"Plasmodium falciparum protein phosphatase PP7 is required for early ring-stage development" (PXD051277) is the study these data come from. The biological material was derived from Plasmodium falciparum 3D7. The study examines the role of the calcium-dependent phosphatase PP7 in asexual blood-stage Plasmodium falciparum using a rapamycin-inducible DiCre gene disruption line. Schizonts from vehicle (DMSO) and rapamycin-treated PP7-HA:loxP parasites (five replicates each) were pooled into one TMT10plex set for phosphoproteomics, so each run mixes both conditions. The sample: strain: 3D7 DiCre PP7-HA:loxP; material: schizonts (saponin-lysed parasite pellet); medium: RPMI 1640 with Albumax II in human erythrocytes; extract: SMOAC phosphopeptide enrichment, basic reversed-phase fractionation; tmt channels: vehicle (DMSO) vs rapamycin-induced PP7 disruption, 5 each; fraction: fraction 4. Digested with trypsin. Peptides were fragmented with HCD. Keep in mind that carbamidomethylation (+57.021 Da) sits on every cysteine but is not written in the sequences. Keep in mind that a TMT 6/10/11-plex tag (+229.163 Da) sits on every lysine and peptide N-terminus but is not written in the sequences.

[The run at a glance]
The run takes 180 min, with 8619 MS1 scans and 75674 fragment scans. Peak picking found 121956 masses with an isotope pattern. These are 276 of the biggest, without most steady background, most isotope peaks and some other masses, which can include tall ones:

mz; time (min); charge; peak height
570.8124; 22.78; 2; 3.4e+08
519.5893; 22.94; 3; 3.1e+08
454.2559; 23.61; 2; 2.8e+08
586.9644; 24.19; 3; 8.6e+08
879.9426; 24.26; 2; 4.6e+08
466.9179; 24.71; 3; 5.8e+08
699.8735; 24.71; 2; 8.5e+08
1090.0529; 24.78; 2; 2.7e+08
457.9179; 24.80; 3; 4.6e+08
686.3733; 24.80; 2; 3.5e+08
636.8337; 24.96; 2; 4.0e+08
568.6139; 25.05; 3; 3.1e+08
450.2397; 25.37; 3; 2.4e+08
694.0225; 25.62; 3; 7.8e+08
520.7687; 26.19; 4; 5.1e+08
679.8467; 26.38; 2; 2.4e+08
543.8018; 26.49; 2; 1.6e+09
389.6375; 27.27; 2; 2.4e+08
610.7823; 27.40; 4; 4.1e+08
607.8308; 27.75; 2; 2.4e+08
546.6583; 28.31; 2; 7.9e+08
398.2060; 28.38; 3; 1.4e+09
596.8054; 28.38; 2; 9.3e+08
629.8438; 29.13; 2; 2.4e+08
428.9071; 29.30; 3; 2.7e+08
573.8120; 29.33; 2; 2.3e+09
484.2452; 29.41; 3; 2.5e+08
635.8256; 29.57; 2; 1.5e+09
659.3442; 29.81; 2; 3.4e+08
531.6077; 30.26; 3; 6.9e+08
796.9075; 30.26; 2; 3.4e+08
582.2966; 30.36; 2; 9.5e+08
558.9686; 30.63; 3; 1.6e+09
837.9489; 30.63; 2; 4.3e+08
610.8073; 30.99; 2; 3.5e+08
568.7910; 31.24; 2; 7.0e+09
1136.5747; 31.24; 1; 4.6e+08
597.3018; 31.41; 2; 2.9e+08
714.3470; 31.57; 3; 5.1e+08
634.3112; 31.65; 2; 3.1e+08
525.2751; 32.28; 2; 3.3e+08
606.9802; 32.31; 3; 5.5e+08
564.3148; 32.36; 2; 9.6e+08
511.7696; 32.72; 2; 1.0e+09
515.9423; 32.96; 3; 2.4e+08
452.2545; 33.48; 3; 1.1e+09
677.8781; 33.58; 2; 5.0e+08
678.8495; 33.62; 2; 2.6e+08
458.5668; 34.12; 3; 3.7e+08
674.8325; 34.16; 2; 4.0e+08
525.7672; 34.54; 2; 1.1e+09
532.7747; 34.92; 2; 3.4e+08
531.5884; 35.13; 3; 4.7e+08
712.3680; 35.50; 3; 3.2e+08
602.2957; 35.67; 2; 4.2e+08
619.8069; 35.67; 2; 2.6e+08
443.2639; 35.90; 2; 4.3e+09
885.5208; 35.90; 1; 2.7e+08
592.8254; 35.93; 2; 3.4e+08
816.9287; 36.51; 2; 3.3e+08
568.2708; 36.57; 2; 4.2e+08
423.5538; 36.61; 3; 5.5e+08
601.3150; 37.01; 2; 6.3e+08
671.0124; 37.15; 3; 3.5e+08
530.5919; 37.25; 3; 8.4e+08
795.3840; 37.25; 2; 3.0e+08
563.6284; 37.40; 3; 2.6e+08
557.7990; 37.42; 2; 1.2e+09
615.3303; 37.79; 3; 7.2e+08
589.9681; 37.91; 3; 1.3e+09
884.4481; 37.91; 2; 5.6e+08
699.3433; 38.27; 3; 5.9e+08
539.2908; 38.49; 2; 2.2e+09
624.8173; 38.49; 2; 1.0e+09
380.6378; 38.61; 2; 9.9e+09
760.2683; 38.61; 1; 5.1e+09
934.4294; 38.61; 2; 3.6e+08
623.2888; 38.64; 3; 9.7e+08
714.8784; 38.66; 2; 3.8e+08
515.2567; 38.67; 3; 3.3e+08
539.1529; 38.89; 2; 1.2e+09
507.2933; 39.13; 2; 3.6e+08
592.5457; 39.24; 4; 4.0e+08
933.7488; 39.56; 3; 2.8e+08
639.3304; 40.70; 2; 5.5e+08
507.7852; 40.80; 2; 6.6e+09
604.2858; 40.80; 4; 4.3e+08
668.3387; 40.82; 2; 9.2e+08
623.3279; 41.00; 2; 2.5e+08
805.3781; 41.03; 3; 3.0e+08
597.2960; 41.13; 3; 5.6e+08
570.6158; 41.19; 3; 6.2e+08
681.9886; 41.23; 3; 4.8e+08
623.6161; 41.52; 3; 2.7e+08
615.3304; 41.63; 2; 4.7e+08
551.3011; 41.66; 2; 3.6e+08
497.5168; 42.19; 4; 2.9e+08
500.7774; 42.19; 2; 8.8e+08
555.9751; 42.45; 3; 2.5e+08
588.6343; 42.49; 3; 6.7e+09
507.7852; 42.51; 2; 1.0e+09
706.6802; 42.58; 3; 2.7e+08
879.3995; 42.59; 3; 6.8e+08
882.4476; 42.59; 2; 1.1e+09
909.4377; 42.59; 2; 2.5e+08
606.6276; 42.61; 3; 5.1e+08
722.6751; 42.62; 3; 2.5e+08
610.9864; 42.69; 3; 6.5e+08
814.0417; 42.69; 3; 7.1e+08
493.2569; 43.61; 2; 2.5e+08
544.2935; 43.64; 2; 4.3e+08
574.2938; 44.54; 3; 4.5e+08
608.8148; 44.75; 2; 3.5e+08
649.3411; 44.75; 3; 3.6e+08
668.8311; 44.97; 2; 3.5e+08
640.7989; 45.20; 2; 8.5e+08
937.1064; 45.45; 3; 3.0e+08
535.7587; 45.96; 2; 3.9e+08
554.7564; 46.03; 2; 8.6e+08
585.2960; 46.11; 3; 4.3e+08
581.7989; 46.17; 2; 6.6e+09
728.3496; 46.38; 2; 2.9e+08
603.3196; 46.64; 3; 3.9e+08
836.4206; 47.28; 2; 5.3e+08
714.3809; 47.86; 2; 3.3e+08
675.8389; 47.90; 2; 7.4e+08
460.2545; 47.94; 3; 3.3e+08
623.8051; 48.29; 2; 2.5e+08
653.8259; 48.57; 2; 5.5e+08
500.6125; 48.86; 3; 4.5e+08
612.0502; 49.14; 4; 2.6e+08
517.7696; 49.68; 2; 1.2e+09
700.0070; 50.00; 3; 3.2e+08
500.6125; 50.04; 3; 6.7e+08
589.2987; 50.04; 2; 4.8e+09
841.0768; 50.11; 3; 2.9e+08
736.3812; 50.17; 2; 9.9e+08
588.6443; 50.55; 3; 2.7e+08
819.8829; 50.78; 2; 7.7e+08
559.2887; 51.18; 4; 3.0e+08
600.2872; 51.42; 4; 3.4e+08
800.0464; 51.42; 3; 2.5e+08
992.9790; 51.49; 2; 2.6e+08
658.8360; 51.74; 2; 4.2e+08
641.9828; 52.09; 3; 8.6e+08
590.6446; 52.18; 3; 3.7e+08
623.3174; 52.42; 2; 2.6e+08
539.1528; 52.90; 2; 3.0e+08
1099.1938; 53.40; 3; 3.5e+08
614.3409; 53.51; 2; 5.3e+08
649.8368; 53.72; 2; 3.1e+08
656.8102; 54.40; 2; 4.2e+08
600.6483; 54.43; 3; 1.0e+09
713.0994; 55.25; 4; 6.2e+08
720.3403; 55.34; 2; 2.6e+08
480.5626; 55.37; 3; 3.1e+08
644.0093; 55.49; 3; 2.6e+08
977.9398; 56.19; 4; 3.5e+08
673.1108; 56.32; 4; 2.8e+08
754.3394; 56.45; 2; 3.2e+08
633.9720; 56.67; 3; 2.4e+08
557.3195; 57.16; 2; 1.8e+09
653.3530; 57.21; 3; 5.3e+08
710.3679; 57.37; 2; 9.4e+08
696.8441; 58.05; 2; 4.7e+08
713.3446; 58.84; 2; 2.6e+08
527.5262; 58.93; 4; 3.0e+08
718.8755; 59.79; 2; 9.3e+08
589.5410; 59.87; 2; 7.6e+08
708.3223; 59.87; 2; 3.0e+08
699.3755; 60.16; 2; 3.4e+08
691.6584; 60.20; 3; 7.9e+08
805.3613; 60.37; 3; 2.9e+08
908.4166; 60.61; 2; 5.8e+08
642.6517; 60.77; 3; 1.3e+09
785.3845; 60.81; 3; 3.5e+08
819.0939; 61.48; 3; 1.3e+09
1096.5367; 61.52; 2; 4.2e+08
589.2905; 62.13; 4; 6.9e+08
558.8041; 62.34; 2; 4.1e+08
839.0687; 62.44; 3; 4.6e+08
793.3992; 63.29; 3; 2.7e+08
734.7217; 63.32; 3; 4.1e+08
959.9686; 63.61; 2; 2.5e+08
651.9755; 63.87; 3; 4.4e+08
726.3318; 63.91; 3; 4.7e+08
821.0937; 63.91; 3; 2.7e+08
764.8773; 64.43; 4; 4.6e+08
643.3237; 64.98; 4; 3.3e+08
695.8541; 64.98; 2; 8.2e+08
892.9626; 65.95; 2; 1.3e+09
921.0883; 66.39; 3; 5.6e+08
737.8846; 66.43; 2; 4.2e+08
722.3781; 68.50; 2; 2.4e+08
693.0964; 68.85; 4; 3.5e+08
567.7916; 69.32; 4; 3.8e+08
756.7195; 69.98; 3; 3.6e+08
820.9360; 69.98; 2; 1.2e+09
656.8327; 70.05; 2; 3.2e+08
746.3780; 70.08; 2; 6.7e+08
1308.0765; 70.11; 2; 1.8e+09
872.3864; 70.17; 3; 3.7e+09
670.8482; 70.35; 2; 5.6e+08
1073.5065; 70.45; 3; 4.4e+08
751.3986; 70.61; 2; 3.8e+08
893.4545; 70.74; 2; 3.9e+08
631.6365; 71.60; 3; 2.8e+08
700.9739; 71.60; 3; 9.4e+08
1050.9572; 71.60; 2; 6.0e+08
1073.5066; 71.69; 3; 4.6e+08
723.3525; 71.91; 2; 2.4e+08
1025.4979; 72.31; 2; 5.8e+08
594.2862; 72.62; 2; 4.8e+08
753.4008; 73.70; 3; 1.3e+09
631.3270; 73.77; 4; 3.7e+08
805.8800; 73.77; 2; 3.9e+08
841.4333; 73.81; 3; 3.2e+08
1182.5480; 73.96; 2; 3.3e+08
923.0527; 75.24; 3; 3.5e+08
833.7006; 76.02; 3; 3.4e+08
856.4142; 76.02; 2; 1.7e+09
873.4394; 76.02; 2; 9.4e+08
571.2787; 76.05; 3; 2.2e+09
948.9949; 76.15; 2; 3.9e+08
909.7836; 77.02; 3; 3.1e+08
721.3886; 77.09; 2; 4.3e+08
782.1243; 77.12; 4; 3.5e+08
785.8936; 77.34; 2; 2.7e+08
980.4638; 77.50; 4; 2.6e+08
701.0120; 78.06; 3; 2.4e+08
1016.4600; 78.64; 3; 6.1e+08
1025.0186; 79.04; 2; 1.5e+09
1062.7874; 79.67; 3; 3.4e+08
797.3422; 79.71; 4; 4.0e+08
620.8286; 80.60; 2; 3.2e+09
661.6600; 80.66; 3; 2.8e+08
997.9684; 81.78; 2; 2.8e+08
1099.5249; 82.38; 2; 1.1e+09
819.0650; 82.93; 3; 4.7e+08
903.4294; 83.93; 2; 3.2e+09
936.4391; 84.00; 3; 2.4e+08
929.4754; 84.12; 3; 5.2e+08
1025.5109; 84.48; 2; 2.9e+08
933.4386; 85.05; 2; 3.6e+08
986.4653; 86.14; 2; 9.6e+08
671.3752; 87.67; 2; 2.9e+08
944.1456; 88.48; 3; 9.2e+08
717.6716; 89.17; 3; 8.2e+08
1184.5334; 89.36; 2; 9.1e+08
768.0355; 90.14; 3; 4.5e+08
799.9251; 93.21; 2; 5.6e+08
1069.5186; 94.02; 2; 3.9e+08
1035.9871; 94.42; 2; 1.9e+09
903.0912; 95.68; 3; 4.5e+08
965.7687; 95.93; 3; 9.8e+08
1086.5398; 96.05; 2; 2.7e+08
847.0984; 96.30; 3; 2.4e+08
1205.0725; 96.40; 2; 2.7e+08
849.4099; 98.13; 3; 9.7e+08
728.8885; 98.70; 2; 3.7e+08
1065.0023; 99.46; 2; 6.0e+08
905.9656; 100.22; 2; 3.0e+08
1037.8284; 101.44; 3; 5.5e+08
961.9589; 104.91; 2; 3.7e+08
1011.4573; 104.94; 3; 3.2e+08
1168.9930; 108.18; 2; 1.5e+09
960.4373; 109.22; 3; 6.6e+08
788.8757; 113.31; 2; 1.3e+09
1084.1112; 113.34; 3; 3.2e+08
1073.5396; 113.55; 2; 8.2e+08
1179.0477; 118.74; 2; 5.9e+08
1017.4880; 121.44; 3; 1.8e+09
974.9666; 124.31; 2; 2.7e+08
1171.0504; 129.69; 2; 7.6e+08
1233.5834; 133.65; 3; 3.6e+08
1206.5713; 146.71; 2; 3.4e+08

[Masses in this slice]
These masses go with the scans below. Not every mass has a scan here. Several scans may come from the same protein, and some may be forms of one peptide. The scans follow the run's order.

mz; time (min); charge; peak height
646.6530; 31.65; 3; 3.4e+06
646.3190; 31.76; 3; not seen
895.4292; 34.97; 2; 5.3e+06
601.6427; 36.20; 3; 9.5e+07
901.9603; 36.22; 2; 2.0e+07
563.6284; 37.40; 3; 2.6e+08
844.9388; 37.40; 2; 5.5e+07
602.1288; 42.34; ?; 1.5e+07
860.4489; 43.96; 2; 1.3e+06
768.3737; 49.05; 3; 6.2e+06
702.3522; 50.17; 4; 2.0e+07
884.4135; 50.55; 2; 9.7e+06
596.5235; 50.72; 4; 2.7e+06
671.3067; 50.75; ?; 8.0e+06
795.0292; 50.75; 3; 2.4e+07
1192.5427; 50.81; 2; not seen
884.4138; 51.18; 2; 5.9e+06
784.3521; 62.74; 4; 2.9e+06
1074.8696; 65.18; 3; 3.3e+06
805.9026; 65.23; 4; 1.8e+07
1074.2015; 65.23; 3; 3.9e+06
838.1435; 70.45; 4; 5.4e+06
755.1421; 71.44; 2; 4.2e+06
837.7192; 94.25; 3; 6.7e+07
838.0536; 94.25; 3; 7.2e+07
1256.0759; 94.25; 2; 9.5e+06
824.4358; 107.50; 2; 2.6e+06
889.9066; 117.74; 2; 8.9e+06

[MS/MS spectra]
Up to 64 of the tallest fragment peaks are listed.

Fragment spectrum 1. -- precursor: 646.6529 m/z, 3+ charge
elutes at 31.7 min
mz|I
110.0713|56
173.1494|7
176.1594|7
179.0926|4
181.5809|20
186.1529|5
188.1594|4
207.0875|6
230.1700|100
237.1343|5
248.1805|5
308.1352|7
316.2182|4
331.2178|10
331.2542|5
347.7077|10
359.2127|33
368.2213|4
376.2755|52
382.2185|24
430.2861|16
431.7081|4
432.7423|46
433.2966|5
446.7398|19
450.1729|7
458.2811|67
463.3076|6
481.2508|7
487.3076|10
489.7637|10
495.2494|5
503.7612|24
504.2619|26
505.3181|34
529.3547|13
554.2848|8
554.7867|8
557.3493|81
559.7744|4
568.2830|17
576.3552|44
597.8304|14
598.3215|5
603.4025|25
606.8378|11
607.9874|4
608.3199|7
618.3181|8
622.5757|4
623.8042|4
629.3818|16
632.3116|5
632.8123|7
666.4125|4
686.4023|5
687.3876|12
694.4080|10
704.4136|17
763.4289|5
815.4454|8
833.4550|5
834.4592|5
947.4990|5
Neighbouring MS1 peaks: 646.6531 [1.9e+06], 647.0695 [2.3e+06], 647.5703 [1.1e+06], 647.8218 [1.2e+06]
Best hit: EVVHS[+79.9663]ENEQAEK picked at isotope +1 (secure)
Annotated peaks:
ion	m/z
whole tag	230.17
b3+	557.35
b2+	458.28
imm. H	110.07
y1+	376.28
y3+	576.36
y2+	505.32
b1+	359.21
b7-H3PO4++ isotope	504.26
b5-H3PO4++	382.22
b7-H3PO4++	503.76
b6-H3PO4++	446.74
y4+	704.41
b8-H3PO4++	568.28
a2+	430.29
a3+	529.35
y4-NH3+	687.39
b4+	694.41
y2-H2O+	487.31
b4++	347.71
a1+	331.22
y5-H2O+	815.45
b9-H3PO4++ isotope	632.81
int VH	237.13
y5+ isotope	834.46
b9-H3PO4++	632.31
y5+	833.46
y6+	947.50
y4-H2O+	686.40
b5-H3PO4+	763.43
a4+	666.41

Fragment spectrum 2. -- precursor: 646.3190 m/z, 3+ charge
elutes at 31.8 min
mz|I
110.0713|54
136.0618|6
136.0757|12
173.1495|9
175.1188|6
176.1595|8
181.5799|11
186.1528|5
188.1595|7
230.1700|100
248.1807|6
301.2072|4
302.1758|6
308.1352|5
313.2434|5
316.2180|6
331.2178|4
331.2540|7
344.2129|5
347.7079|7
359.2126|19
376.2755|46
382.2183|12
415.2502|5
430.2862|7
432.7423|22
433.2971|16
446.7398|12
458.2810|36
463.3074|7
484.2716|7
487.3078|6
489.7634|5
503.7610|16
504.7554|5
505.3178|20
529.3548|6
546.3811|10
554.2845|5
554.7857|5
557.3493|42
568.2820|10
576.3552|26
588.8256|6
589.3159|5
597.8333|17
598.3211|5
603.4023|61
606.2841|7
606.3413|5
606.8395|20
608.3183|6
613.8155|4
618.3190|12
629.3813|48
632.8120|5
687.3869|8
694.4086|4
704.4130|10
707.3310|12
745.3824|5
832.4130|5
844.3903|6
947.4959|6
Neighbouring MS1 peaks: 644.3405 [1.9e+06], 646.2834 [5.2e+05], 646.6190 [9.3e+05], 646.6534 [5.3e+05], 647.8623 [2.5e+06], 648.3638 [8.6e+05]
Best hit: EVVHS[+79.9663]ENEQAEK (secure)
Annotated peaks:
ion	m/z
whole tag	230.17
imm. H	110.07
y1+	376.28
b3+	557.35
b2+	458.28
y3+	576.36
y2+	505.32
b1+	359.21
b7-H3PO4++	503.76
b5-H3PO4++	382.22
b6-H3PO4++	446.74
b8-H3PO4++	568.28
y4+	704.41
y4-NH3+	687.39
a2+	430.29
b4++	347.71
y2-H2O+	487.31
a3+	529.35
y6+	947.50
b4+	694.41
a1+	331.22

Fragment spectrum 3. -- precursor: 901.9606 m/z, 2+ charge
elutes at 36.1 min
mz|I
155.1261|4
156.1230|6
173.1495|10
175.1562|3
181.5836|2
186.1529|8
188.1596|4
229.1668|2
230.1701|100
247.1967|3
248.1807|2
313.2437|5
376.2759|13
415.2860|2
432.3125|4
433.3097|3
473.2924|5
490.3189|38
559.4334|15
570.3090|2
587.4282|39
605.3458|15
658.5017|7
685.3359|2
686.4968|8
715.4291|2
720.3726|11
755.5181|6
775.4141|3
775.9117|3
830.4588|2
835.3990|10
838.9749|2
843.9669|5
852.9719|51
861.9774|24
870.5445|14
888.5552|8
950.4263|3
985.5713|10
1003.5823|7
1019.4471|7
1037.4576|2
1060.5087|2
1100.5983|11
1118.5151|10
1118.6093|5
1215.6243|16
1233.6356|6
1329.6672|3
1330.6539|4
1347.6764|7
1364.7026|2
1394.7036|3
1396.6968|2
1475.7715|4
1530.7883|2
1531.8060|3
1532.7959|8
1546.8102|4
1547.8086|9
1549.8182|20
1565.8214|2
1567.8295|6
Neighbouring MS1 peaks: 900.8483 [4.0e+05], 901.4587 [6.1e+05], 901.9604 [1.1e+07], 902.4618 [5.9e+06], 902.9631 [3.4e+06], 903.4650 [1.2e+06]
Best hit: KVS[+79.9663]DDDDNK (secure)
Annotated peaks:
ion	m/z
whole tag	230.17
precursor-H3PO4++	852.97
b1+	587.43
y2+	490.32
b7-H3PO4+	1215.62
a1+	559.43
y3+	605.35
b4-H3PO4+	870.54
y1+	376.28
y4+	720.37
b6-H3PO4+	1100.60
b5-H3PO4+	985.57
y8-H3PO4+	1118.52
y5+	835.40
b2+	686.50
a2+	658.50
y7-H3PO4+	1019.45
b3-H3PO4+	755.52
y2-NH3+	473.29
b8-H3PO4+	1329.67
y6+	950.43

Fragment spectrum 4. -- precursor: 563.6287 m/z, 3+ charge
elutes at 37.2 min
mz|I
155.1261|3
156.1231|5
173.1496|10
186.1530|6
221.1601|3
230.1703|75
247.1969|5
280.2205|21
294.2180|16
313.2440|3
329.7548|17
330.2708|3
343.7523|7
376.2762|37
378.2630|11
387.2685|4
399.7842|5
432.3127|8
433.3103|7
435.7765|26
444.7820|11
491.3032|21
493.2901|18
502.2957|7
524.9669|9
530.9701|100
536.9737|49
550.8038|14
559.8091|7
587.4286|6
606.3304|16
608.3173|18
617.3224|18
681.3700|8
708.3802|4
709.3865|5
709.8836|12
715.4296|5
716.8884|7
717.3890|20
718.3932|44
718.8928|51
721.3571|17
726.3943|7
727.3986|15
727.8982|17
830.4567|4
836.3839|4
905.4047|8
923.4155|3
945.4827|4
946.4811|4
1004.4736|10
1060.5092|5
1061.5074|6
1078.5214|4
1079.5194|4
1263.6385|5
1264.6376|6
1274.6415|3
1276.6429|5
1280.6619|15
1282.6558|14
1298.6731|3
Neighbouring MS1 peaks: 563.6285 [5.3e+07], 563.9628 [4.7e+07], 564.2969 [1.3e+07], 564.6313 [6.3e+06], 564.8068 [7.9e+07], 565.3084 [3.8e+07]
Best hit: KVS[+79.9663]DDDDK (secure)
Annotated peaks:
ion	m/z
precursor-H3PO4+++	530.97
whole tag	230.17
y1+	376.28
b4-H3PO4++	435.78
y2+	491.30
b5-H3PO4++	493.29
b7-H3PO4++	608.32
y4+	721.36
b1++	294.22
y3+	606.33
b6-H3PO4++	550.80
b3-H3PO4++	378.26
y7-H3PO4+	1004.47
y6-H3PO4+	905.40
b2++	343.75
b1+	587.43
y5+	836.38

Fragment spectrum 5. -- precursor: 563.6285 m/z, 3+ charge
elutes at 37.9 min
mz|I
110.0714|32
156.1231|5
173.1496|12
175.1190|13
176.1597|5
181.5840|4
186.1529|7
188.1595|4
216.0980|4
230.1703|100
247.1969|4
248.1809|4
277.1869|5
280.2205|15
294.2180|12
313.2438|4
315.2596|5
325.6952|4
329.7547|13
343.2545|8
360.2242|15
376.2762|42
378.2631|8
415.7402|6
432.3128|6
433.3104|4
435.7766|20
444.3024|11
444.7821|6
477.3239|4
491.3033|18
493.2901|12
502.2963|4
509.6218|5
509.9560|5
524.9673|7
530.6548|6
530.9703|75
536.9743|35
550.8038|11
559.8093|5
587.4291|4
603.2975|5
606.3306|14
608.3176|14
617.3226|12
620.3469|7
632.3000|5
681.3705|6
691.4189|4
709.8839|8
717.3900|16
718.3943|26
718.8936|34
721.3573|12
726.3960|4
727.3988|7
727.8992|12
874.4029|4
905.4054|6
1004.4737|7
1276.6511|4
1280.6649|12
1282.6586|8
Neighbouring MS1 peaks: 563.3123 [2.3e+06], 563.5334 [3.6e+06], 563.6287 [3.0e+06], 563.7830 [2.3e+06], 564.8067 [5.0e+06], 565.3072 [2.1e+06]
The same precursor as scan 4. The peaks in common include that scan's b1+, b1++, y1+, y2+, y3+ and y4+.
Best hit: KVS[+79.9663]DDDDK (secure)
Annotated peaks:
ion	m/z
whole tag	230.17
precursor-H3PO4+++	530.97
y1+	376.28
b4-H3PO4++	435.78
y2+	491.30
b7-H3PO4++	608.32
y3+	606.33
y4+	721.36
b5-H3PO4++	493.29
b1++	294.22
b6-H3PO4++	550.80
b3-H3PO4++	378.26
y7-H3PO4+	1004.47
y6-H3PO4+	905.41
b1+	587.43

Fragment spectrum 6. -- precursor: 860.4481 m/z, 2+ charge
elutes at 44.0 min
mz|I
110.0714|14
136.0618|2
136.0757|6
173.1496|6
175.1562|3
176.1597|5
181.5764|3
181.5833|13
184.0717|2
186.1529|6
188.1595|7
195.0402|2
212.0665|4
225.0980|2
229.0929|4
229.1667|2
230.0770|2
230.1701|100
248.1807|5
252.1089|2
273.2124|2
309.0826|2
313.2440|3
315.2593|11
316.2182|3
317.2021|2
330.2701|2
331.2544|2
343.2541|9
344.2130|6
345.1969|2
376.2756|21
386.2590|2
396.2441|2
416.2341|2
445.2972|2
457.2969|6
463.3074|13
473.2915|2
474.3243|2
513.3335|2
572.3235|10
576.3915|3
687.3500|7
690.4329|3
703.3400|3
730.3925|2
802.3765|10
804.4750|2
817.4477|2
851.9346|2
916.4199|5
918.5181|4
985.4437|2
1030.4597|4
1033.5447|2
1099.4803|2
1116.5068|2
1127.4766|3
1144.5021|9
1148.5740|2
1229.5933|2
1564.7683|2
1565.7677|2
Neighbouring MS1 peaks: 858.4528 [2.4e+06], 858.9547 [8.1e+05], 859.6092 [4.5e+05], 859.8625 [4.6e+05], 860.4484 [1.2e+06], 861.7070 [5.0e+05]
Best hit: INDDDNNNISK (secure)
Annotated peaks:
ion	m/z
whole tag	230.17
y1+	376.28
y2+	463.31
a1+	315.26
b3+	572.32
b5+	802.38
b1+	343.25
b8+	1144.50
b4+	687.35
b2+	457.30
b6+	916.42
b7+	1030.46
y6+	918.52
y4+	690.43
y3+	576.39
b8-NH3+	1127.48
y7+	1033.54
a8+	1116.51
y5+	804.48
y2-H2O+	445.30
y8+	1148.57
precursor-NH3++	851.93

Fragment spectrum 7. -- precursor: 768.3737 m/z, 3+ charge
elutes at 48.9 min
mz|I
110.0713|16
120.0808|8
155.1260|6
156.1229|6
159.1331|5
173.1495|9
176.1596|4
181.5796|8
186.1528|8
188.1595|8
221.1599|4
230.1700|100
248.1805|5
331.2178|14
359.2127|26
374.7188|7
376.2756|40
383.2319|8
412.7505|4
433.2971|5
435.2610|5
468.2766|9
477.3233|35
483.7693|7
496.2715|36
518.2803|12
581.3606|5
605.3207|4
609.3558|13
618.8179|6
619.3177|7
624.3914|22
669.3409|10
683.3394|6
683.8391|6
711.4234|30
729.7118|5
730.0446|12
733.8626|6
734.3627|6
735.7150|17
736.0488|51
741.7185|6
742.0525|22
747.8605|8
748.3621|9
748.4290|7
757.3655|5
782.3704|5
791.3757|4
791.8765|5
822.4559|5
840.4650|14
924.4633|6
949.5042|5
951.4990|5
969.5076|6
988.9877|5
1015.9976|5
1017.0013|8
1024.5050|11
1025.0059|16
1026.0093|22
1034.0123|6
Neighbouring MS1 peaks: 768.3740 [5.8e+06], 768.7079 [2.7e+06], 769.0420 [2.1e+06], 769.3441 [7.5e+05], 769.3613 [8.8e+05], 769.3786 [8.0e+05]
Best hit: EHIRSNS[+79.9663]SNEESFTK (probable); or EHIRSNSS[+79.9663]NEESFTK (outside chance)
Localization is not certain.
Annotated peaks (best match):
ion	m/z
whole tag	230.17
y1+	376.28
b2+	496.27
y2+	477.32
y4+	711.42
b1+	359.21
y3+	624.39
precursor-H3PO4+++	735.72
imm. H	110.07
a1+	331.22
y5+	840.47
b3+	609.36
b7-H3PO4++	518.28
a2+	468.28
b11-H3PO4++ isotope	748.36
imm. F	120.08
b4++	383.23
b11-H3PO4++	747.86
b4-NH3++	374.72
b6++	483.77
b4-NH3+	748.43
b9-H3PO4++ isotope	619.32
b10-H3PO4++ isotope	683.84
b10-H3PO4++	683.34
y6+	969.51
b9-H3PO4++	618.82
a3+	581.36
b6-NH3+	949.50
y6-H2O+	951.50
b12-H3PO4++ isotope	791.88
y5-H2O+	822.46
b12-H3PO4++	791.38

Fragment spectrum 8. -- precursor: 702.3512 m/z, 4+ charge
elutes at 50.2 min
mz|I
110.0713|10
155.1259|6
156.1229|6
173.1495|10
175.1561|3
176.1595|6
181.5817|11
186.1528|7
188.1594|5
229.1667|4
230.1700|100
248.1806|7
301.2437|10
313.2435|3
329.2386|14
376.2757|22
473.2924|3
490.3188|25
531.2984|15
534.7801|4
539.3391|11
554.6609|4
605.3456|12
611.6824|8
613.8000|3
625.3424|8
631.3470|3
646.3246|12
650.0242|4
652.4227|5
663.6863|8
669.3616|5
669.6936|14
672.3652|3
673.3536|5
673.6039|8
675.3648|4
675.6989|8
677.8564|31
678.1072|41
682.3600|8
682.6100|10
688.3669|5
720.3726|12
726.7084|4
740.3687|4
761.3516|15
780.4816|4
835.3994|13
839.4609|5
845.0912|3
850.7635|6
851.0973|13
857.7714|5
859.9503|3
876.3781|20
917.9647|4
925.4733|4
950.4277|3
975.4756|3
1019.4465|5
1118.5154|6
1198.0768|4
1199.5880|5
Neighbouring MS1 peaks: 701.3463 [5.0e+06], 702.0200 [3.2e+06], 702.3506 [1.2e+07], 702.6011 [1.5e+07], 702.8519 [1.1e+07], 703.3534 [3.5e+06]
Compared with scan 3, this peptide measures about 1003.47 Da heavier. The peaks in common include that scan's y1+, y2+, y3+, y4+, y5+ and y6+.
Best hit: VSDDDDKKVS[+79.9663]DDDDNK (secure)
Annotated peaks:
ion	m/z
whole tag	230.17
precursor-H3PO4++++ isotope	678.11
precursor-H3PO4++++	677.86
y2+	490.32
y1+	376.28
b6+	876.38
b5+	761.35
b3+	531.30
b1+	329.24
y5+	835.40
b4+	646.32
y4+	720.37
y3+	605.35
a1+	301.24
y8-H3PO4+	1118.52
y7-H3PO4+	1019.45
y2-NH3+	473.29
y6+	950.43

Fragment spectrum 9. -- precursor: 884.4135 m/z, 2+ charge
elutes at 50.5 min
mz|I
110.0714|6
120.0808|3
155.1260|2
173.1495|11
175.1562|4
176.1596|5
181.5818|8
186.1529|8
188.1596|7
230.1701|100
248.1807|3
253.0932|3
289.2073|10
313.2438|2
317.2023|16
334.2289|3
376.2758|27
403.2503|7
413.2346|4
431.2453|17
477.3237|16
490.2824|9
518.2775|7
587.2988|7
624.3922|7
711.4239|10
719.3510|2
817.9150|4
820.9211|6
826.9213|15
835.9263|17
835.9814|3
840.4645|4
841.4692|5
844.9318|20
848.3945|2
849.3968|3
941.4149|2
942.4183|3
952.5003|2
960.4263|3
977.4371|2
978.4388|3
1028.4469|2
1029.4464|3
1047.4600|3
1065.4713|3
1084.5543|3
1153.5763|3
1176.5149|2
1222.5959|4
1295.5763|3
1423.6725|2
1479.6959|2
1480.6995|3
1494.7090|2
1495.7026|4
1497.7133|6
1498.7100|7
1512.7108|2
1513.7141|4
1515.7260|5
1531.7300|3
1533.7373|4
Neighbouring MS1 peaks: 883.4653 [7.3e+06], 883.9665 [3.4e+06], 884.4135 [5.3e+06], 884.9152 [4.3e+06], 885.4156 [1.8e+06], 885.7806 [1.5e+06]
Relative to scan 7, the neutral mass is about 535.29 Da lighter. Recurring here: scan 7's y1+, y2+ and y3+.
Best hit: SNSSNEES[+79.9663]FTK (favoured); or SNSS[+79.9663]NEESFTK (outside chance)
Localization is not certain.
Annotated peaks (best match):
ion	m/z
whole tag	230.17
y1+	376.28
b2+	431.25
b1+	317.20
y2+	477.32
a1+	289.21
a3+	490.28
a2+	403.25
b4-H2O+	587.30
y3+	624.39
b3+	518.28
b2-H2O+	413.23
imm. F	120.08
b6+	848.39
b7+	977.44
b5+	719.35

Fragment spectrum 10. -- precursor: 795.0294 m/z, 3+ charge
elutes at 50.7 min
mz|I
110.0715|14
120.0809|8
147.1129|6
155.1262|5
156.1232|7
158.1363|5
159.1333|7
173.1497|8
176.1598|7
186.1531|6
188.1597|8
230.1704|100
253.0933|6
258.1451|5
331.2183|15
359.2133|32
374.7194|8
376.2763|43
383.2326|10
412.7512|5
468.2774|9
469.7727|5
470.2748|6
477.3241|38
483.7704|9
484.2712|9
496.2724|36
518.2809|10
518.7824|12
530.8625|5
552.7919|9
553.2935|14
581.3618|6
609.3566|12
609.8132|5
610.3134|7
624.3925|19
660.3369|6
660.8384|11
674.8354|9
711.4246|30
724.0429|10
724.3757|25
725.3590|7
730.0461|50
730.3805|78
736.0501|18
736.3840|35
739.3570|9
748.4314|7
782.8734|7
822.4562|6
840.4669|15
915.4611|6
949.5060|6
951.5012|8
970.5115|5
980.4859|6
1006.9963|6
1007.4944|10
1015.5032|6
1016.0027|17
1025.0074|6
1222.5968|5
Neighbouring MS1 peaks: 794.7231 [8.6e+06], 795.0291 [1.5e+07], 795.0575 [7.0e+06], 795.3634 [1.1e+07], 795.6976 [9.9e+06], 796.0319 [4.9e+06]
Relative to scan 7, this peptide measures about 79.97 Da heavier. Recurring here: scan 7's b3+, b4++, b6++, y1+, y2+, y3+, y4+ and y5+.
Best hit: EHIRSNS[+79.9663]S[+79.9663]NEESFTK (probable)
Annotated peaks:
ion	m/z
whole tag	230.17
y1+	376.28
y2+	477.32
b2+	496.27
b1+	359.21
y4+	711.42
y3+	624.39
a1+	331.22
y5+	840.47
imm. H	110.07
b3+	609.36
b7-H3PO4++ isotope	518.78
b7-H3PO4++	518.28
b4++	383.23
b6++ isotope	484.27
a2+	468.28
b6++	483.77
b4-NH3++	374.72
y6-H2O+	951.50
imm. F	120.08
b4-NH3+	748.43
y5-H2O+	822.46
a3+	581.36
b6-NH3+	949.51

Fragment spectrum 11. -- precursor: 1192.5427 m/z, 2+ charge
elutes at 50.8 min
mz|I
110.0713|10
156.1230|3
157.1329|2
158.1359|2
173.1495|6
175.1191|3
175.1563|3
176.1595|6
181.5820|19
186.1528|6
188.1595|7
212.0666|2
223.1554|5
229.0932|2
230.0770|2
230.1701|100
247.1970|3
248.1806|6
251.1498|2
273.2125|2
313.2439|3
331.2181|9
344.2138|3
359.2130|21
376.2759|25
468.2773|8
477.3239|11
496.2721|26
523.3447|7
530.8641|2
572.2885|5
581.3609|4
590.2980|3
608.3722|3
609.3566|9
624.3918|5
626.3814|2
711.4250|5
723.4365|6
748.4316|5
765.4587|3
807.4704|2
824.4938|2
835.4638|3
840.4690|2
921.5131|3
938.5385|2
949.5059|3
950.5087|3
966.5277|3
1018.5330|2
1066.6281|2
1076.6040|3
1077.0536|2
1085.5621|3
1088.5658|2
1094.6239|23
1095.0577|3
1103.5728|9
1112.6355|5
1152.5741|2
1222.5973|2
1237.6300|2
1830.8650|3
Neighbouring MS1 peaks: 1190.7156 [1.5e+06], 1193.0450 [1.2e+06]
Best hit: EHIRSNS[+79.9663]S[+79.9663]NEESFTK picked at isotope +1 (secure)
Annotated peaks:
ion	m/z
whole tag	230.17
b2+	496.27
y1+	376.28
b1+	359.21
y2+	477.32
imm. H	110.07
a1+	331.22
b3+	609.36
a2+	468.28
y3+	624.39
y4+	711.43
b4-NH3+	748.43
a3+	581.36
b4+	765.46
b6-NH3+ isotope	950.51
b6-NH3+	949.51
b5-NH3+	835.46
b6+	966.53
a6+	938.54
y5+	840.47
y8-H3PO4+	1152.57

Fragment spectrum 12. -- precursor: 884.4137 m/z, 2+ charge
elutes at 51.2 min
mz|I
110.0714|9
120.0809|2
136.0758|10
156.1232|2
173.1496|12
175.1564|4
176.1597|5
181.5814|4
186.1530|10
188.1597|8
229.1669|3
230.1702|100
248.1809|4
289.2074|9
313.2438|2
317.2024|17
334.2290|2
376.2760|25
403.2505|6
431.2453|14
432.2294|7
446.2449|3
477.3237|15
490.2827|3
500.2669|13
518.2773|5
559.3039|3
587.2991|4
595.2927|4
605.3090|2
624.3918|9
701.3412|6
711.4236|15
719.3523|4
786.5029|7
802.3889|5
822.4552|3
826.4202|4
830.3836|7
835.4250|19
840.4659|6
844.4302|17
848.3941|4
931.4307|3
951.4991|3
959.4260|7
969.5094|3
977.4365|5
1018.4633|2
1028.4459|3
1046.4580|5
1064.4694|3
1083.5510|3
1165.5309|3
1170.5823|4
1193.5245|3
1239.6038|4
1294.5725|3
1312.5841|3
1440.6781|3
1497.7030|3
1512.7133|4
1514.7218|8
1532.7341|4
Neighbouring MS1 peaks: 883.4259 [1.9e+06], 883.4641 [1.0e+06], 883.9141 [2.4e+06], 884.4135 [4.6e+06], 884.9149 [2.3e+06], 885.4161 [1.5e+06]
Against scan 7, this peptide measures about 535.29 Da lighter. Shared peaks include that scan's y1+, y2+, y3+, y4+, y5+ and y6+.
Best hit: SNS[+79.9663]SNEESFTK (uncertain); or SNSS[+79.9663]NEESFTK (uncertain)
Localization is not certain.
Annotated peaks (best match):
ion	m/z
whole tag	230.17
y1+	376.28
precursor-H3PO4++	835.43
b1+	317.20
y2+	477.32
y4+	711.42
b2+	431.25
b3-H3PO4+	500.27
y3+	624.39
a1+	289.21
b6-H3PO4+	830.38
b7-H3PO4+	959.43
y5+	840.47
a2+	403.25
b5-H3PO4+	701.34
b8-H3PO4+	1046.46
b4-H3PO4+	587.30
y8+	1170.58
y9-H3PO4+	1239.60
y6+	969.51
b9-H3PO4+	1193.52
y5-H2O+	822.46
y6-H2O+	951.50
b10-H3PO4+	1294.57
y7+	1083.55
imm. F	120.08

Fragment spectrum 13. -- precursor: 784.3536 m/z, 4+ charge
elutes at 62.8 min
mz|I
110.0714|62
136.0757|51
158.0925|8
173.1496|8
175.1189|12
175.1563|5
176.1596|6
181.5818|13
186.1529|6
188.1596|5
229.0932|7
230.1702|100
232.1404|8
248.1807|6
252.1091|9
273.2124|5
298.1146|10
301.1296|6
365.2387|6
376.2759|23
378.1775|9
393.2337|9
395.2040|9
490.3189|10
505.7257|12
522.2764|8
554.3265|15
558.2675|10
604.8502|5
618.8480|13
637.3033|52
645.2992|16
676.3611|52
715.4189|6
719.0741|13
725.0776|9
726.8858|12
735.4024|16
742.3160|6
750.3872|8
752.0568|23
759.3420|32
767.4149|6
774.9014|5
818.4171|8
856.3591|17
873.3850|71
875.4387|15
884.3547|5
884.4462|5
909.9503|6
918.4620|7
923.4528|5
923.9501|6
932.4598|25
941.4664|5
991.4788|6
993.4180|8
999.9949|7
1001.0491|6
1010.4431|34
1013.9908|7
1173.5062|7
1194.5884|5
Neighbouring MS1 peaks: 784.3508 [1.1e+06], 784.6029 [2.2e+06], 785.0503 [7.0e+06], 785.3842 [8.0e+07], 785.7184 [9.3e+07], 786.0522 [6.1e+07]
Best hit: YEDIKEDTNS[+79.9663]NNYHNNSYYGR (favoured); or YEDIKEDT[+79.9663]NSNNYHNNSYYGR (outside chance)
Localization is not certain.
Annotated peaks (best match):
ion	m/z
whole tag	230.17
y7+	873.39
imm. H	110.07
b3+	637.30
b7++	676.36
imm. Y	136.08
y8+	1010.44
y6+	759.34
b12-H3PO4++	932.46
y7-NH3+	856.36
y5+	645.30
b5++	554.33
b11-H3PO4++	875.44
b6++	618.85
y1+	175.12
y8++	505.73
b8++	726.89
y4+	558.27
int HN	252.11
b1+	393.23
y3-NH3+	378.18
y3+	395.20
b2+	522.28
b10-H3PO4++	818.42
y2+	232.14
b4+	750.39
y8-NH3+	993.42
y1-NH3+	158.09
int NN	229.09
y9+	1173.51
b13-H3PO4++	1013.99
a1+	365.24
int EDIK	715.42
y6-NH3+	742.32
int YH	301.13
b9-H2O++	774.90

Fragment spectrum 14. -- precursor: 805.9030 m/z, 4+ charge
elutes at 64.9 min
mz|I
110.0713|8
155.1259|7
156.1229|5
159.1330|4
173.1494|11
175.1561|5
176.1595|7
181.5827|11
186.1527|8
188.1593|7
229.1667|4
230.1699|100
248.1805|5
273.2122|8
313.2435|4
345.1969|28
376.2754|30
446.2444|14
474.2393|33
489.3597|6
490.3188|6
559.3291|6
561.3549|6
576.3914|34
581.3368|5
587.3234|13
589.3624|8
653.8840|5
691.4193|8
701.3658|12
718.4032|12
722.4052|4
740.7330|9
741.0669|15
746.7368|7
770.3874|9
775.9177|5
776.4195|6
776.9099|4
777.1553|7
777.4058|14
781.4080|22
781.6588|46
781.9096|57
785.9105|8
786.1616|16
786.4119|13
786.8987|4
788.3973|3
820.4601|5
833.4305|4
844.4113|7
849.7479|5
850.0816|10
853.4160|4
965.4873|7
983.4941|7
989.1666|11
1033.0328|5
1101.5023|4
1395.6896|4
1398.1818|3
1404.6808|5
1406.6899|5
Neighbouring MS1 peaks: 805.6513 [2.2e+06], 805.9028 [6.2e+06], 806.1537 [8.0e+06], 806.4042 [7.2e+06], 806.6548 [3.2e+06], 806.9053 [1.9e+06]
Best hit: DEINSS[+79.9663]NEKDDEEKEDSLK (probable); or DEINS[+79.9663]SNEKDDEEKEDSLK (outside chance)
Localization is not certain.
Annotated peaks (best match):
ion	m/z
whole tag	230.17
precursor-H3PO4++++ 2nd isotope	781.91
precursor-H3PO4++++ isotope	781.66
y3+	576.39
b2+	474.24
y1+	376.28
b1+	345.20
precursor-H3PO4++++	781.41
a2+	446.24
b3+	587.32
y8++	718.40
b4+	701.37
b5-H2O+	770.39
y4+	691.42
y6++	589.36
b11-H3PO4++	844.41
a3+	559.33
y9++ isotope	776.42
y2+	489.36
y9++	775.92
y7++	653.88
y5+	820.46
y10++	833.43
b10-H3PO4++	786.90
b5+	788.40

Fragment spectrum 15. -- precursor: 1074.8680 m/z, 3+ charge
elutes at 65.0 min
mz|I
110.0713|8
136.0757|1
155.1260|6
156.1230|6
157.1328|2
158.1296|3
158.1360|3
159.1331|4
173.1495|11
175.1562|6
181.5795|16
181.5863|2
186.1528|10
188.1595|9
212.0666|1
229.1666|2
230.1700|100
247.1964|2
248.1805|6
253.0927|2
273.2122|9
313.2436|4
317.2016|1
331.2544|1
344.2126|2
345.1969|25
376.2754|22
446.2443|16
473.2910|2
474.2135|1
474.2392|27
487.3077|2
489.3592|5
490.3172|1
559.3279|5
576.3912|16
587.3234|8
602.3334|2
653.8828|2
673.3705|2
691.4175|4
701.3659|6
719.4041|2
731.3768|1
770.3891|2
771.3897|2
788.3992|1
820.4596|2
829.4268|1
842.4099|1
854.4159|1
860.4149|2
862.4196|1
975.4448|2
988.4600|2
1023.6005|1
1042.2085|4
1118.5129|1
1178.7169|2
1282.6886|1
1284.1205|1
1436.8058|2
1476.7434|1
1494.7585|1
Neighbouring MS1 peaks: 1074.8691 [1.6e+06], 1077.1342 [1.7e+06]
Best hit: DEINSS[+79.9663]NEKDDEEKEDSLK picked at isotope +2 (probable); or DEINSS[+79.9663]N[+0.9840]EKDDEEKEDSLK picked at isotope +1 (outside chance); or DEINS[+79.9663]SNEKDDEEKEDSLK picked at isotope +2 (outside chance)
Annotated peaks (best match):
ion	m/z
whole tag	230.17
b2+	474.24
b1+	345.20
y1+	376.28
a2+	446.24
y3+	576.39
b3+	587.32
b4+	701.37
a3+	559.33
y2+	489.36
y4+	691.42
a4+	673.37
y5+	820.46
b5-H2O+ isotope	771.39
int EKD	602.33
b5-H2O+	770.39
y7++	653.88
b5+	788.40
a1+	317.20
int DEEK	731.38

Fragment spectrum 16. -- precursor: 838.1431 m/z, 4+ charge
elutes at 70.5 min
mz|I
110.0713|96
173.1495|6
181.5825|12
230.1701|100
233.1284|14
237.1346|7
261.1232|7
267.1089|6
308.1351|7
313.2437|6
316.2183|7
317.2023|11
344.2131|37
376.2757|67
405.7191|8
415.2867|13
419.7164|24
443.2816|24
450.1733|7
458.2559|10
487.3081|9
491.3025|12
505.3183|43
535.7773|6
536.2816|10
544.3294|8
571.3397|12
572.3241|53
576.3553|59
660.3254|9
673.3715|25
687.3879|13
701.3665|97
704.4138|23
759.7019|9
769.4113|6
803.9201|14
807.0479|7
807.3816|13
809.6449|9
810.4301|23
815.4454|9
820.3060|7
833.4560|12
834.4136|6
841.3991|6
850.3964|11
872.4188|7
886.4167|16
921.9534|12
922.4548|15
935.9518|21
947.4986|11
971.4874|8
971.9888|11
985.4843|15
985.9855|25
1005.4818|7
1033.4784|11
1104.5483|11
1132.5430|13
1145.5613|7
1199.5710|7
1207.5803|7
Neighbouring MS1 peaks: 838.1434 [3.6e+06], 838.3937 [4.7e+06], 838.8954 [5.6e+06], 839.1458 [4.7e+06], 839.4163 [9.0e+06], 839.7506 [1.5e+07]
Against scan 2, the neutral mass is about 1412.61 Da heavier. Recurring here: that scan's y1+, y2+, y3+, y4+ and y6+.
Best hit: NVEEHPYECVREVVHS[+79.9663]ENEQAEK (secure)
Annotated peaks:
ion	m/z
whole tag	230.17
b4+	701.37
imm. H	110.07
y1+	376.28
y3+	576.36
b3+	572.32
y2+	505.32
b1+	344.21
a4+	673.37
b14++ isotope	985.99
b5++	419.72
b2+	443.28
y4+	704.41
b13++	935.95
b12++	886.42
b14++	985.48
int PY-CO	233.13
y4-NH3+	687.39
a2+	415.29
y5+	833.46
y6+	947.50
y2-H2O+	487.31
y5-H2O+	815.45
a3+	544.33
int VH	237.13
y8-H3PO4+	1145.56
a1+	316.22
y18-H3PO4++	1207.58
int PY	261.12
int EH	267.11

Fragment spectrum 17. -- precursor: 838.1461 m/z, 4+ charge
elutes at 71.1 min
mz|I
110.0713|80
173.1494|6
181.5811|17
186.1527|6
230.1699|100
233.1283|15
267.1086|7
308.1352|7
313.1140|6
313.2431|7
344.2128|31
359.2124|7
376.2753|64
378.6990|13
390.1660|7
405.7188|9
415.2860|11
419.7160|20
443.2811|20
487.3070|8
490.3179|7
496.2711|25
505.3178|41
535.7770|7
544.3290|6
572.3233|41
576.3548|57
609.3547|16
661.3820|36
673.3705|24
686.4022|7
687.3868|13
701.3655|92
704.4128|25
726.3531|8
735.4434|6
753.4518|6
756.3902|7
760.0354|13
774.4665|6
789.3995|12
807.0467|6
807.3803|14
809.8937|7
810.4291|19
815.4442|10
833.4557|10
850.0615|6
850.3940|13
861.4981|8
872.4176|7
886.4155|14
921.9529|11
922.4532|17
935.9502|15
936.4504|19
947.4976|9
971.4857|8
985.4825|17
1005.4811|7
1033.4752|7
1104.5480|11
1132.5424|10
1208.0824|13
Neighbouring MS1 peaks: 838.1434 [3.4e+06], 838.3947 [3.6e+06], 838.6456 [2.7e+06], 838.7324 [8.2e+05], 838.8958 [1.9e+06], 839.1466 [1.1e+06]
Same precursor as scan 16. The peaks in common include that scan's b13++, b14++, y1+, y2+, y3+, y4+, y5+ and y6+.
Best hit: NVEEHPYECVREVVHS[+79.9663]ENEQAEK (secure)
Annotated peaks:
ion	m/z
whole tag	230.17
b4+	701.37
imm. H	110.07
y1+	376.28
y3+	576.35
b3+	572.32
y2+	505.32
b1+	344.21
y4+	704.41
a4+	673.37
b2+	443.28
b5++	419.72
b13++ isotope	936.45
b14++	985.48
b13++	935.95
b12++	886.42
y4-NH3+	687.39
a2+	415.29
y5+	833.46
y5-H2O+	815.44
y6+	947.50
y2-H2O+	487.31
int PYE	390.17
int EH	267.11
y4-H2O+	686.40
a3+	544.33

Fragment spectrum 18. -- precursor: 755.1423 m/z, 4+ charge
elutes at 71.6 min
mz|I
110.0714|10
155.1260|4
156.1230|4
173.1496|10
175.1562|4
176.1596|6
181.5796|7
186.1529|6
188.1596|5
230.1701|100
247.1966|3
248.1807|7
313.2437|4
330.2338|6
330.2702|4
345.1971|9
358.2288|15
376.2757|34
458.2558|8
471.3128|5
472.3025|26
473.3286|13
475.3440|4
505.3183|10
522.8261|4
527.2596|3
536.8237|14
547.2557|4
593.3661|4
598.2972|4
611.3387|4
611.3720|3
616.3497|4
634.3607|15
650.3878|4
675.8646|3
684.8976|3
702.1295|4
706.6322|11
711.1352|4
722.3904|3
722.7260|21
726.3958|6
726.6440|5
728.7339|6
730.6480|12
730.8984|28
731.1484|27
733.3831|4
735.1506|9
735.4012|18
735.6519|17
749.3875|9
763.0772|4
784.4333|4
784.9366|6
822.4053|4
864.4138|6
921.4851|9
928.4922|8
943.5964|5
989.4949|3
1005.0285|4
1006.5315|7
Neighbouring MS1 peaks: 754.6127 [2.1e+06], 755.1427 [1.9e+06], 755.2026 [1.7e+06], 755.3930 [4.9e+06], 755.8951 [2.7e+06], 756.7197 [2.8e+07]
Best hit: QLKDEINS[+79.9663]SNEKDDEEK (favoured); or QLKDEINSS[+79.9663]NEKDDEEK (outside chance)
Localization is not certain.
Annotated peaks (best match):
ion	m/z
whole tag	230.17
y1+	376.28
precursor-H3PO4++++ isotope	730.90
precursor-H3PO4++++ 2nd isotope	731.15
b4++	472.30
b1+	358.23
y3+	634.36
b5++	536.82
precursor-H3PO4++++	730.65
y2+	505.32
y4+	749.39
y5+	864.41
a1+	330.23
b4+	943.60
b2+	471.31
y6++	611.34
b7++	650.39
b6++	593.37
y3-H2O+	616.35
y7++	675.86
b8-H3PO4++	684.90

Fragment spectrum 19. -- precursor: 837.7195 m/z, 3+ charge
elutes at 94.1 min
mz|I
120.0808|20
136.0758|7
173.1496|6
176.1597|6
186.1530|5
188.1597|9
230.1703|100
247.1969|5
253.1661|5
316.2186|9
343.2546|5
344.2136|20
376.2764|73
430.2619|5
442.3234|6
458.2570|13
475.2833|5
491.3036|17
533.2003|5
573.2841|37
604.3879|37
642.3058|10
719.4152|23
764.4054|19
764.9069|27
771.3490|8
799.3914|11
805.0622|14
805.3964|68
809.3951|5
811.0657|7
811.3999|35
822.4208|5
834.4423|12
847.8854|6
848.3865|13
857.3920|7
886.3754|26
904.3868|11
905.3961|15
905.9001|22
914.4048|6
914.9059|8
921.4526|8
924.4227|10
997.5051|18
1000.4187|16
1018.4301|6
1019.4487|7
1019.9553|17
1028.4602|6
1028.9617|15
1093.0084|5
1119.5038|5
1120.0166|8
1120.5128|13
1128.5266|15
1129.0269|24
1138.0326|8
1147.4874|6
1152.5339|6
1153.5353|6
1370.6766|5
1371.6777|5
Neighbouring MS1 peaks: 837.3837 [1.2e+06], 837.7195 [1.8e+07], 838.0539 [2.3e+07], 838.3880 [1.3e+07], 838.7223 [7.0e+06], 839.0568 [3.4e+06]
Best hit: NNDS[+79.9663]EDNFLRYDDIDK (secure)
Annotated peaks:
ion	m/z
whole tag	230.17
y1+	376.28
y3+	604.39
b3+	573.28
y10++ isotope	764.91
b6-H3PO4+	886.38
y4+	719.42
b13-H3PO4++ isotope	905.90
imm. F	120.08
b1+	344.21
y10++	764.41
y6+	997.51
y2+	491.30
b15-H3PO4++ isotope	1019.96
b7-H3PO4+	1000.42
b13-H3PO4++	905.40
precursor-H3PO4+++	805.06
b2+	458.26
b12-H3PO4++ isotope	848.39
y5+	834.44
b4-H3PO4+	642.31
a1+	316.22
b5-H3PO4+	771.35
b15-H3PO4++	1019.45
imm. Y	136.08
b12-H3PO4++	847.89
b8-H3PO4+	1147.49
a2+	430.26

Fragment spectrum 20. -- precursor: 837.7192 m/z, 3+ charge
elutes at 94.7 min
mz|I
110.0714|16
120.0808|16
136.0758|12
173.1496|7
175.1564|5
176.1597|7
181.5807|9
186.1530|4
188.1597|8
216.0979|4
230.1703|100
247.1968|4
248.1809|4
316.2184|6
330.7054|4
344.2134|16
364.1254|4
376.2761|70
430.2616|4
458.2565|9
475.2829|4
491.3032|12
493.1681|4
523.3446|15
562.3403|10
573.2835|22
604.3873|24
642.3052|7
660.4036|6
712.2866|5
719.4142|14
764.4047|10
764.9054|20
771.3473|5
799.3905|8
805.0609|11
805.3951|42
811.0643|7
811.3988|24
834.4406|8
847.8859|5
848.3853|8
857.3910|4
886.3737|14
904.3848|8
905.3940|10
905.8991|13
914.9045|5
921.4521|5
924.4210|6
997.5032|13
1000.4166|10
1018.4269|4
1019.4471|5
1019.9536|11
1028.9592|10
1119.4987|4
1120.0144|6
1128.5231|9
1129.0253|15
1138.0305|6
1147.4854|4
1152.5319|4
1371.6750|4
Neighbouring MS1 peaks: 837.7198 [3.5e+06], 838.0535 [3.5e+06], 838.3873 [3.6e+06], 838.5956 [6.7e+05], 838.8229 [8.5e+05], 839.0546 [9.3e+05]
The same precursor as scan 19. Shared peaks include that scan's b3+, y1+, y2+, y3+, y4+, y5+, y6+ and y10++.
Best hit: NNDS[+79.9663]EDNFLRYDDIDK (secure)
Annotated peaks:
ion	m/z
whole tag	230.17
y1+	376.28
y3+	604.39
b3+	573.28
imm. F	120.08
b1+	344.21
y4+	719.41
b6-H3PO4+	886.37
b13-H3PO4++ isotope	905.90
y6+	997.50
y2+	491.30
imm. Y	136.08
precursor-H3PO4+++	805.06
b15-H3PO4++ isotope	1019.95
b7-H3PO4+	1000.42
b13-H3PO4++	905.39
y10++	764.40
b2+	458.26
y5+	834.44
b12-H3PO4++ isotope	848.39
b4-H3PO4+	642.31
a1+	316.22
b5-H3PO4+	771.35
b12-H3PO4++	847.89
b15-H3PO4++	1019.45
b8-H3PO4+	1147.49
a2+	430.26

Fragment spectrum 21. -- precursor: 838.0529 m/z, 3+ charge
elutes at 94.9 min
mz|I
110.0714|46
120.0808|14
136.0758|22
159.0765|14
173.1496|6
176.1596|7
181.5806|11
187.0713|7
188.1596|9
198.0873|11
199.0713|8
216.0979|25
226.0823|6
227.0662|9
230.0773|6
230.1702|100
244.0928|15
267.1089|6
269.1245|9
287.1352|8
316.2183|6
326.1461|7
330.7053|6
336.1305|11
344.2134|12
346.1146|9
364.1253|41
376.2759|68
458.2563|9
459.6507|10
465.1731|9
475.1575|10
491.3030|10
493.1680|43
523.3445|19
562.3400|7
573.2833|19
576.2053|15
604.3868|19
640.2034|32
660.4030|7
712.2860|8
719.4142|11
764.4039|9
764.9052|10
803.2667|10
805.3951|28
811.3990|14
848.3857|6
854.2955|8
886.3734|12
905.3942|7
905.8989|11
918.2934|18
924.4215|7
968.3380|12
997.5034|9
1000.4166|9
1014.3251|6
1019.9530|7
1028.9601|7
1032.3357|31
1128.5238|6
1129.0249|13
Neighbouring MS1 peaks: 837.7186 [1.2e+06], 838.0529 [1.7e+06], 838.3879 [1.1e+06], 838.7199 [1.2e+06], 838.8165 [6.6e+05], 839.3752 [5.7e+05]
Best hit: NNDS[+79.9663]EDNFLRYDDIDK picked at isotope +1 (secure)
Annotated peaks:
ion	m/z
whole tag	230.17
y1+	376.28
imm. Y	136.08
b3+	573.28
y3+	604.39
imm. F	120.08
b6-H3PO4+	886.37
b1+	344.21
y4+	719.41
b13-H3PO4++ isotope	905.90
y2+	491.30
y10++ isotope	764.91
b2+	458.26
y10++	764.40
y6+	997.50
b7-H3PO4+	1000.42
b13-H3PO4++	905.39
a1+	316.22

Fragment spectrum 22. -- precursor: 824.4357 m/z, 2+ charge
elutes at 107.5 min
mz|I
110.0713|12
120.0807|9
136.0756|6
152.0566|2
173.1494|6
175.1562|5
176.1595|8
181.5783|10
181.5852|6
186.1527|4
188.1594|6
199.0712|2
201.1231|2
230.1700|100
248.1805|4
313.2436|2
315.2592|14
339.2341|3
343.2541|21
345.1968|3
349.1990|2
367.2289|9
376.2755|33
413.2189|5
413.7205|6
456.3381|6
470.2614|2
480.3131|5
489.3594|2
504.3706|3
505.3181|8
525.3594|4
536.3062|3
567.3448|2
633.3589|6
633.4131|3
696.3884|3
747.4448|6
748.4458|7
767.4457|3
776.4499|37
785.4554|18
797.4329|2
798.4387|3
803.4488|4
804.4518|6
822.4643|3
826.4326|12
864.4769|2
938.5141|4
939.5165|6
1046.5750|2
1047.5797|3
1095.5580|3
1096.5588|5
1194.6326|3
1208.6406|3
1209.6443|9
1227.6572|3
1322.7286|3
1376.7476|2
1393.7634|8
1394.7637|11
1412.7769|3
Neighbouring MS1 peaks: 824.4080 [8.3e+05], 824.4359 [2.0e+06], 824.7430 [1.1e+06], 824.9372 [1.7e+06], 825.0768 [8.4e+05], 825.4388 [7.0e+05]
Best hit: IIS[+79.9663]YDLEEK (secure)
Annotated peaks:
ion	m/z
whole tag	230.17
y1+	376.28
b1+	343.25
a1+	315.26
y2+	505.32
imm. Y	136.08
b2+	456.34
y4+	747.44
b3-H3PO4+	525.36
b5-H3PO4+	803.45

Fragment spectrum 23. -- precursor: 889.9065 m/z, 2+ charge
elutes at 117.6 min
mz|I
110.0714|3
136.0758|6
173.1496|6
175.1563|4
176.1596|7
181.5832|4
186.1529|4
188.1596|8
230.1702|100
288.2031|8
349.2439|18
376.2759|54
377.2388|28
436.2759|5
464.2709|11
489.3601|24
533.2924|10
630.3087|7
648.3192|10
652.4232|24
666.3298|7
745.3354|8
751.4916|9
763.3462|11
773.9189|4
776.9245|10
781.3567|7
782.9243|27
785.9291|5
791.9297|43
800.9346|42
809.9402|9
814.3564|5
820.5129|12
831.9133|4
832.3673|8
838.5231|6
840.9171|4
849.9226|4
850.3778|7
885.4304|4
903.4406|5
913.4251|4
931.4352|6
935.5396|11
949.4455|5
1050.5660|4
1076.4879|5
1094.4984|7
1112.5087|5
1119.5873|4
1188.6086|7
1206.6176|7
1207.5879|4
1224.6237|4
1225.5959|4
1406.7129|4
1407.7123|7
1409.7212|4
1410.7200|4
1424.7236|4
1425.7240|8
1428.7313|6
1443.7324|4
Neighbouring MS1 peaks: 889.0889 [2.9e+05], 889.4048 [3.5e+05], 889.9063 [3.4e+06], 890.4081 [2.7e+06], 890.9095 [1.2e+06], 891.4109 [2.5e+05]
Best hit: FSS[+79.9663]DDS[+79.9663]VYIK (secure)
Annotated peaks:
ion	m/z
whole tag	230.17
y1+	376.28
b1+	377.24
y3+	652.42
y2+	489.36
a1+	349.24
y5-H3PO4+	820.51
b5-H3PO4+	763.35
b2+	464.27
y6-H3PO4+	935.54
b4-H3PO4+	648.32
b3-H3PO4+	533.29
y4+	751.49
imm. Y	136.08
a2+	436.28
precursor-H3PO4++	840.92
y7-H3PO4+	1050.57

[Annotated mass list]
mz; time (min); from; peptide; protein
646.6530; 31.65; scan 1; EVVHS[+79.9663]ENEQAEK picked at isotope +1; Serine/threonine-protein phosphatase (C6S3C9)
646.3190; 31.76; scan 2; EVVHS[+79.9663]ENEQAEK; Serine/threonine-protein phosphatase (C6S3C9)
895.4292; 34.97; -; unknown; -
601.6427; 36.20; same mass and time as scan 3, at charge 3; KVS[+79.9663]DDDDNK; Serine/threonine-protein phosphatase (C6S3C9)
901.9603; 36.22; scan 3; KVS[+79.9663]DDDDNK; Serine/threonine-protein phosphatase (C6S3C9)
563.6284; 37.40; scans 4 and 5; KVS[+79.9663]DDDDK; Serine/threonine-protein phosphatase (C6S3C9)
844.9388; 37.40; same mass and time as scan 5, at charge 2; KVS[+79.9663]DDDDK; Serine/threonine-protein phosphatase (C6S3C9)
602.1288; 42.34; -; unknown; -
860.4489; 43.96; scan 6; INDDDNNNISK; Serine/threonine-protein phosphatase (C6S3C9)
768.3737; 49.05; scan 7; EHIRSNS[+79.9663]SNEESFTK (site uncertain); Serine/threonine-protein phosphatase (C6S3C9)
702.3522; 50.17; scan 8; VSDDDDKKVS[+79.9663]DDDDNK; Serine/threonine-protein phosphatase (C6S3C9)
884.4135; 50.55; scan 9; SNSSNEES[+79.9663]FTK (site uncertain); Serine/threonine-protein phosphatase (C6S3C9)
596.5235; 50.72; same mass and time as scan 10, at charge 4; EHIRSNS[+79.9663]S[+79.9663]NEESFTK; Serine/threonine-protein phosphatase (C6S3C9)
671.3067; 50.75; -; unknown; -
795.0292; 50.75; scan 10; EHIRSNS[+79.9663]S[+79.9663]NEESFTK; Serine/threonine-protein phosphatase (C6S3C9)
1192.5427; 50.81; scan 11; EHIRSNS[+79.9663]S[+79.9663]NEESFTK picked at isotope +1; Serine/threonine-protein phosphatase (C6S3C9)
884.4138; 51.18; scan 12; SNS[+79.9663]SNEESFTK (site uncertain); Serine/threonine-protein phosphatase (C6S3C9)
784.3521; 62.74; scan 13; YEDIKEDTNS[+79.9663]NNYHNNSYYGR (site uncertain); Serine/threonine-protein phosphatase (C6S3C9)
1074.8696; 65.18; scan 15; DEINSS[+79.9663]NEKDDEEKEDSLK picked at isotope +2 (modification uncertain); Serine/threonine-protein phosphatase (C6S3C9)
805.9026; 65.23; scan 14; DEINSS[+79.9663]NEKDDEEKEDSLK (site uncertain); Serine/threonine-protein phosphatase (C6S3C9)
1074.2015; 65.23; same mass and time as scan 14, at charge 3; DEINSS[+79.9663]NEKDDEEKEDSLK (site uncertain); Serine/threonine-protein phosphatase (C6S3C9)
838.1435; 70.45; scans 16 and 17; NVEEHPYECVREVVHS[+79.9663]ENEQAEK; Serine/threonine-protein phosphatase (C6S3C9)
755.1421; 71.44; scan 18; QLKDEINS[+79.9663]SNEKDDEEK (site uncertain); Serine/threonine-protein phosphatase (C6S3C9)
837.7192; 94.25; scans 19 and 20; NNDS[+79.9663]EDNFLRYDDIDK; SAYSvFN domain-containing protein, putative (Q8IB87)
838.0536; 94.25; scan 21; NNDS[+79.9663]EDNFLRYDDIDK picked at isotope +1; SAYSvFN domain-containing protein, putative (Q8IB87)
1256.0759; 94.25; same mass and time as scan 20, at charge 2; NNDS[+79.9663]EDNFLRYDDIDK; SAYSvFN domain-containing protein, putative (Q8IB87)
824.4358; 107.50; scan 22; IIS[+79.9663]YDLEEK; Serine/threonine-protein phosphatase (C6S3C9)
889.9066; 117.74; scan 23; FSS[+79.9663]DDS[+79.9663]VYIK; Serine/threonine-protein phosphatase (C6S3C9)

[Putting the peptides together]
- Scans 1, 2, 3, 4, 5, 6, 7, 8, 9, 10, 11, 12, 13, 14, 15, 16, 17, 18, 22 and 23: 13 peptides of Serine/threonine-protein phosphatase (PF3D7_1018200, C6S3C9). These scans cover residues 28-37, 68-88, 320-328, 370-386, 420-430, 818-840 and 951-987 of its 2166 residues.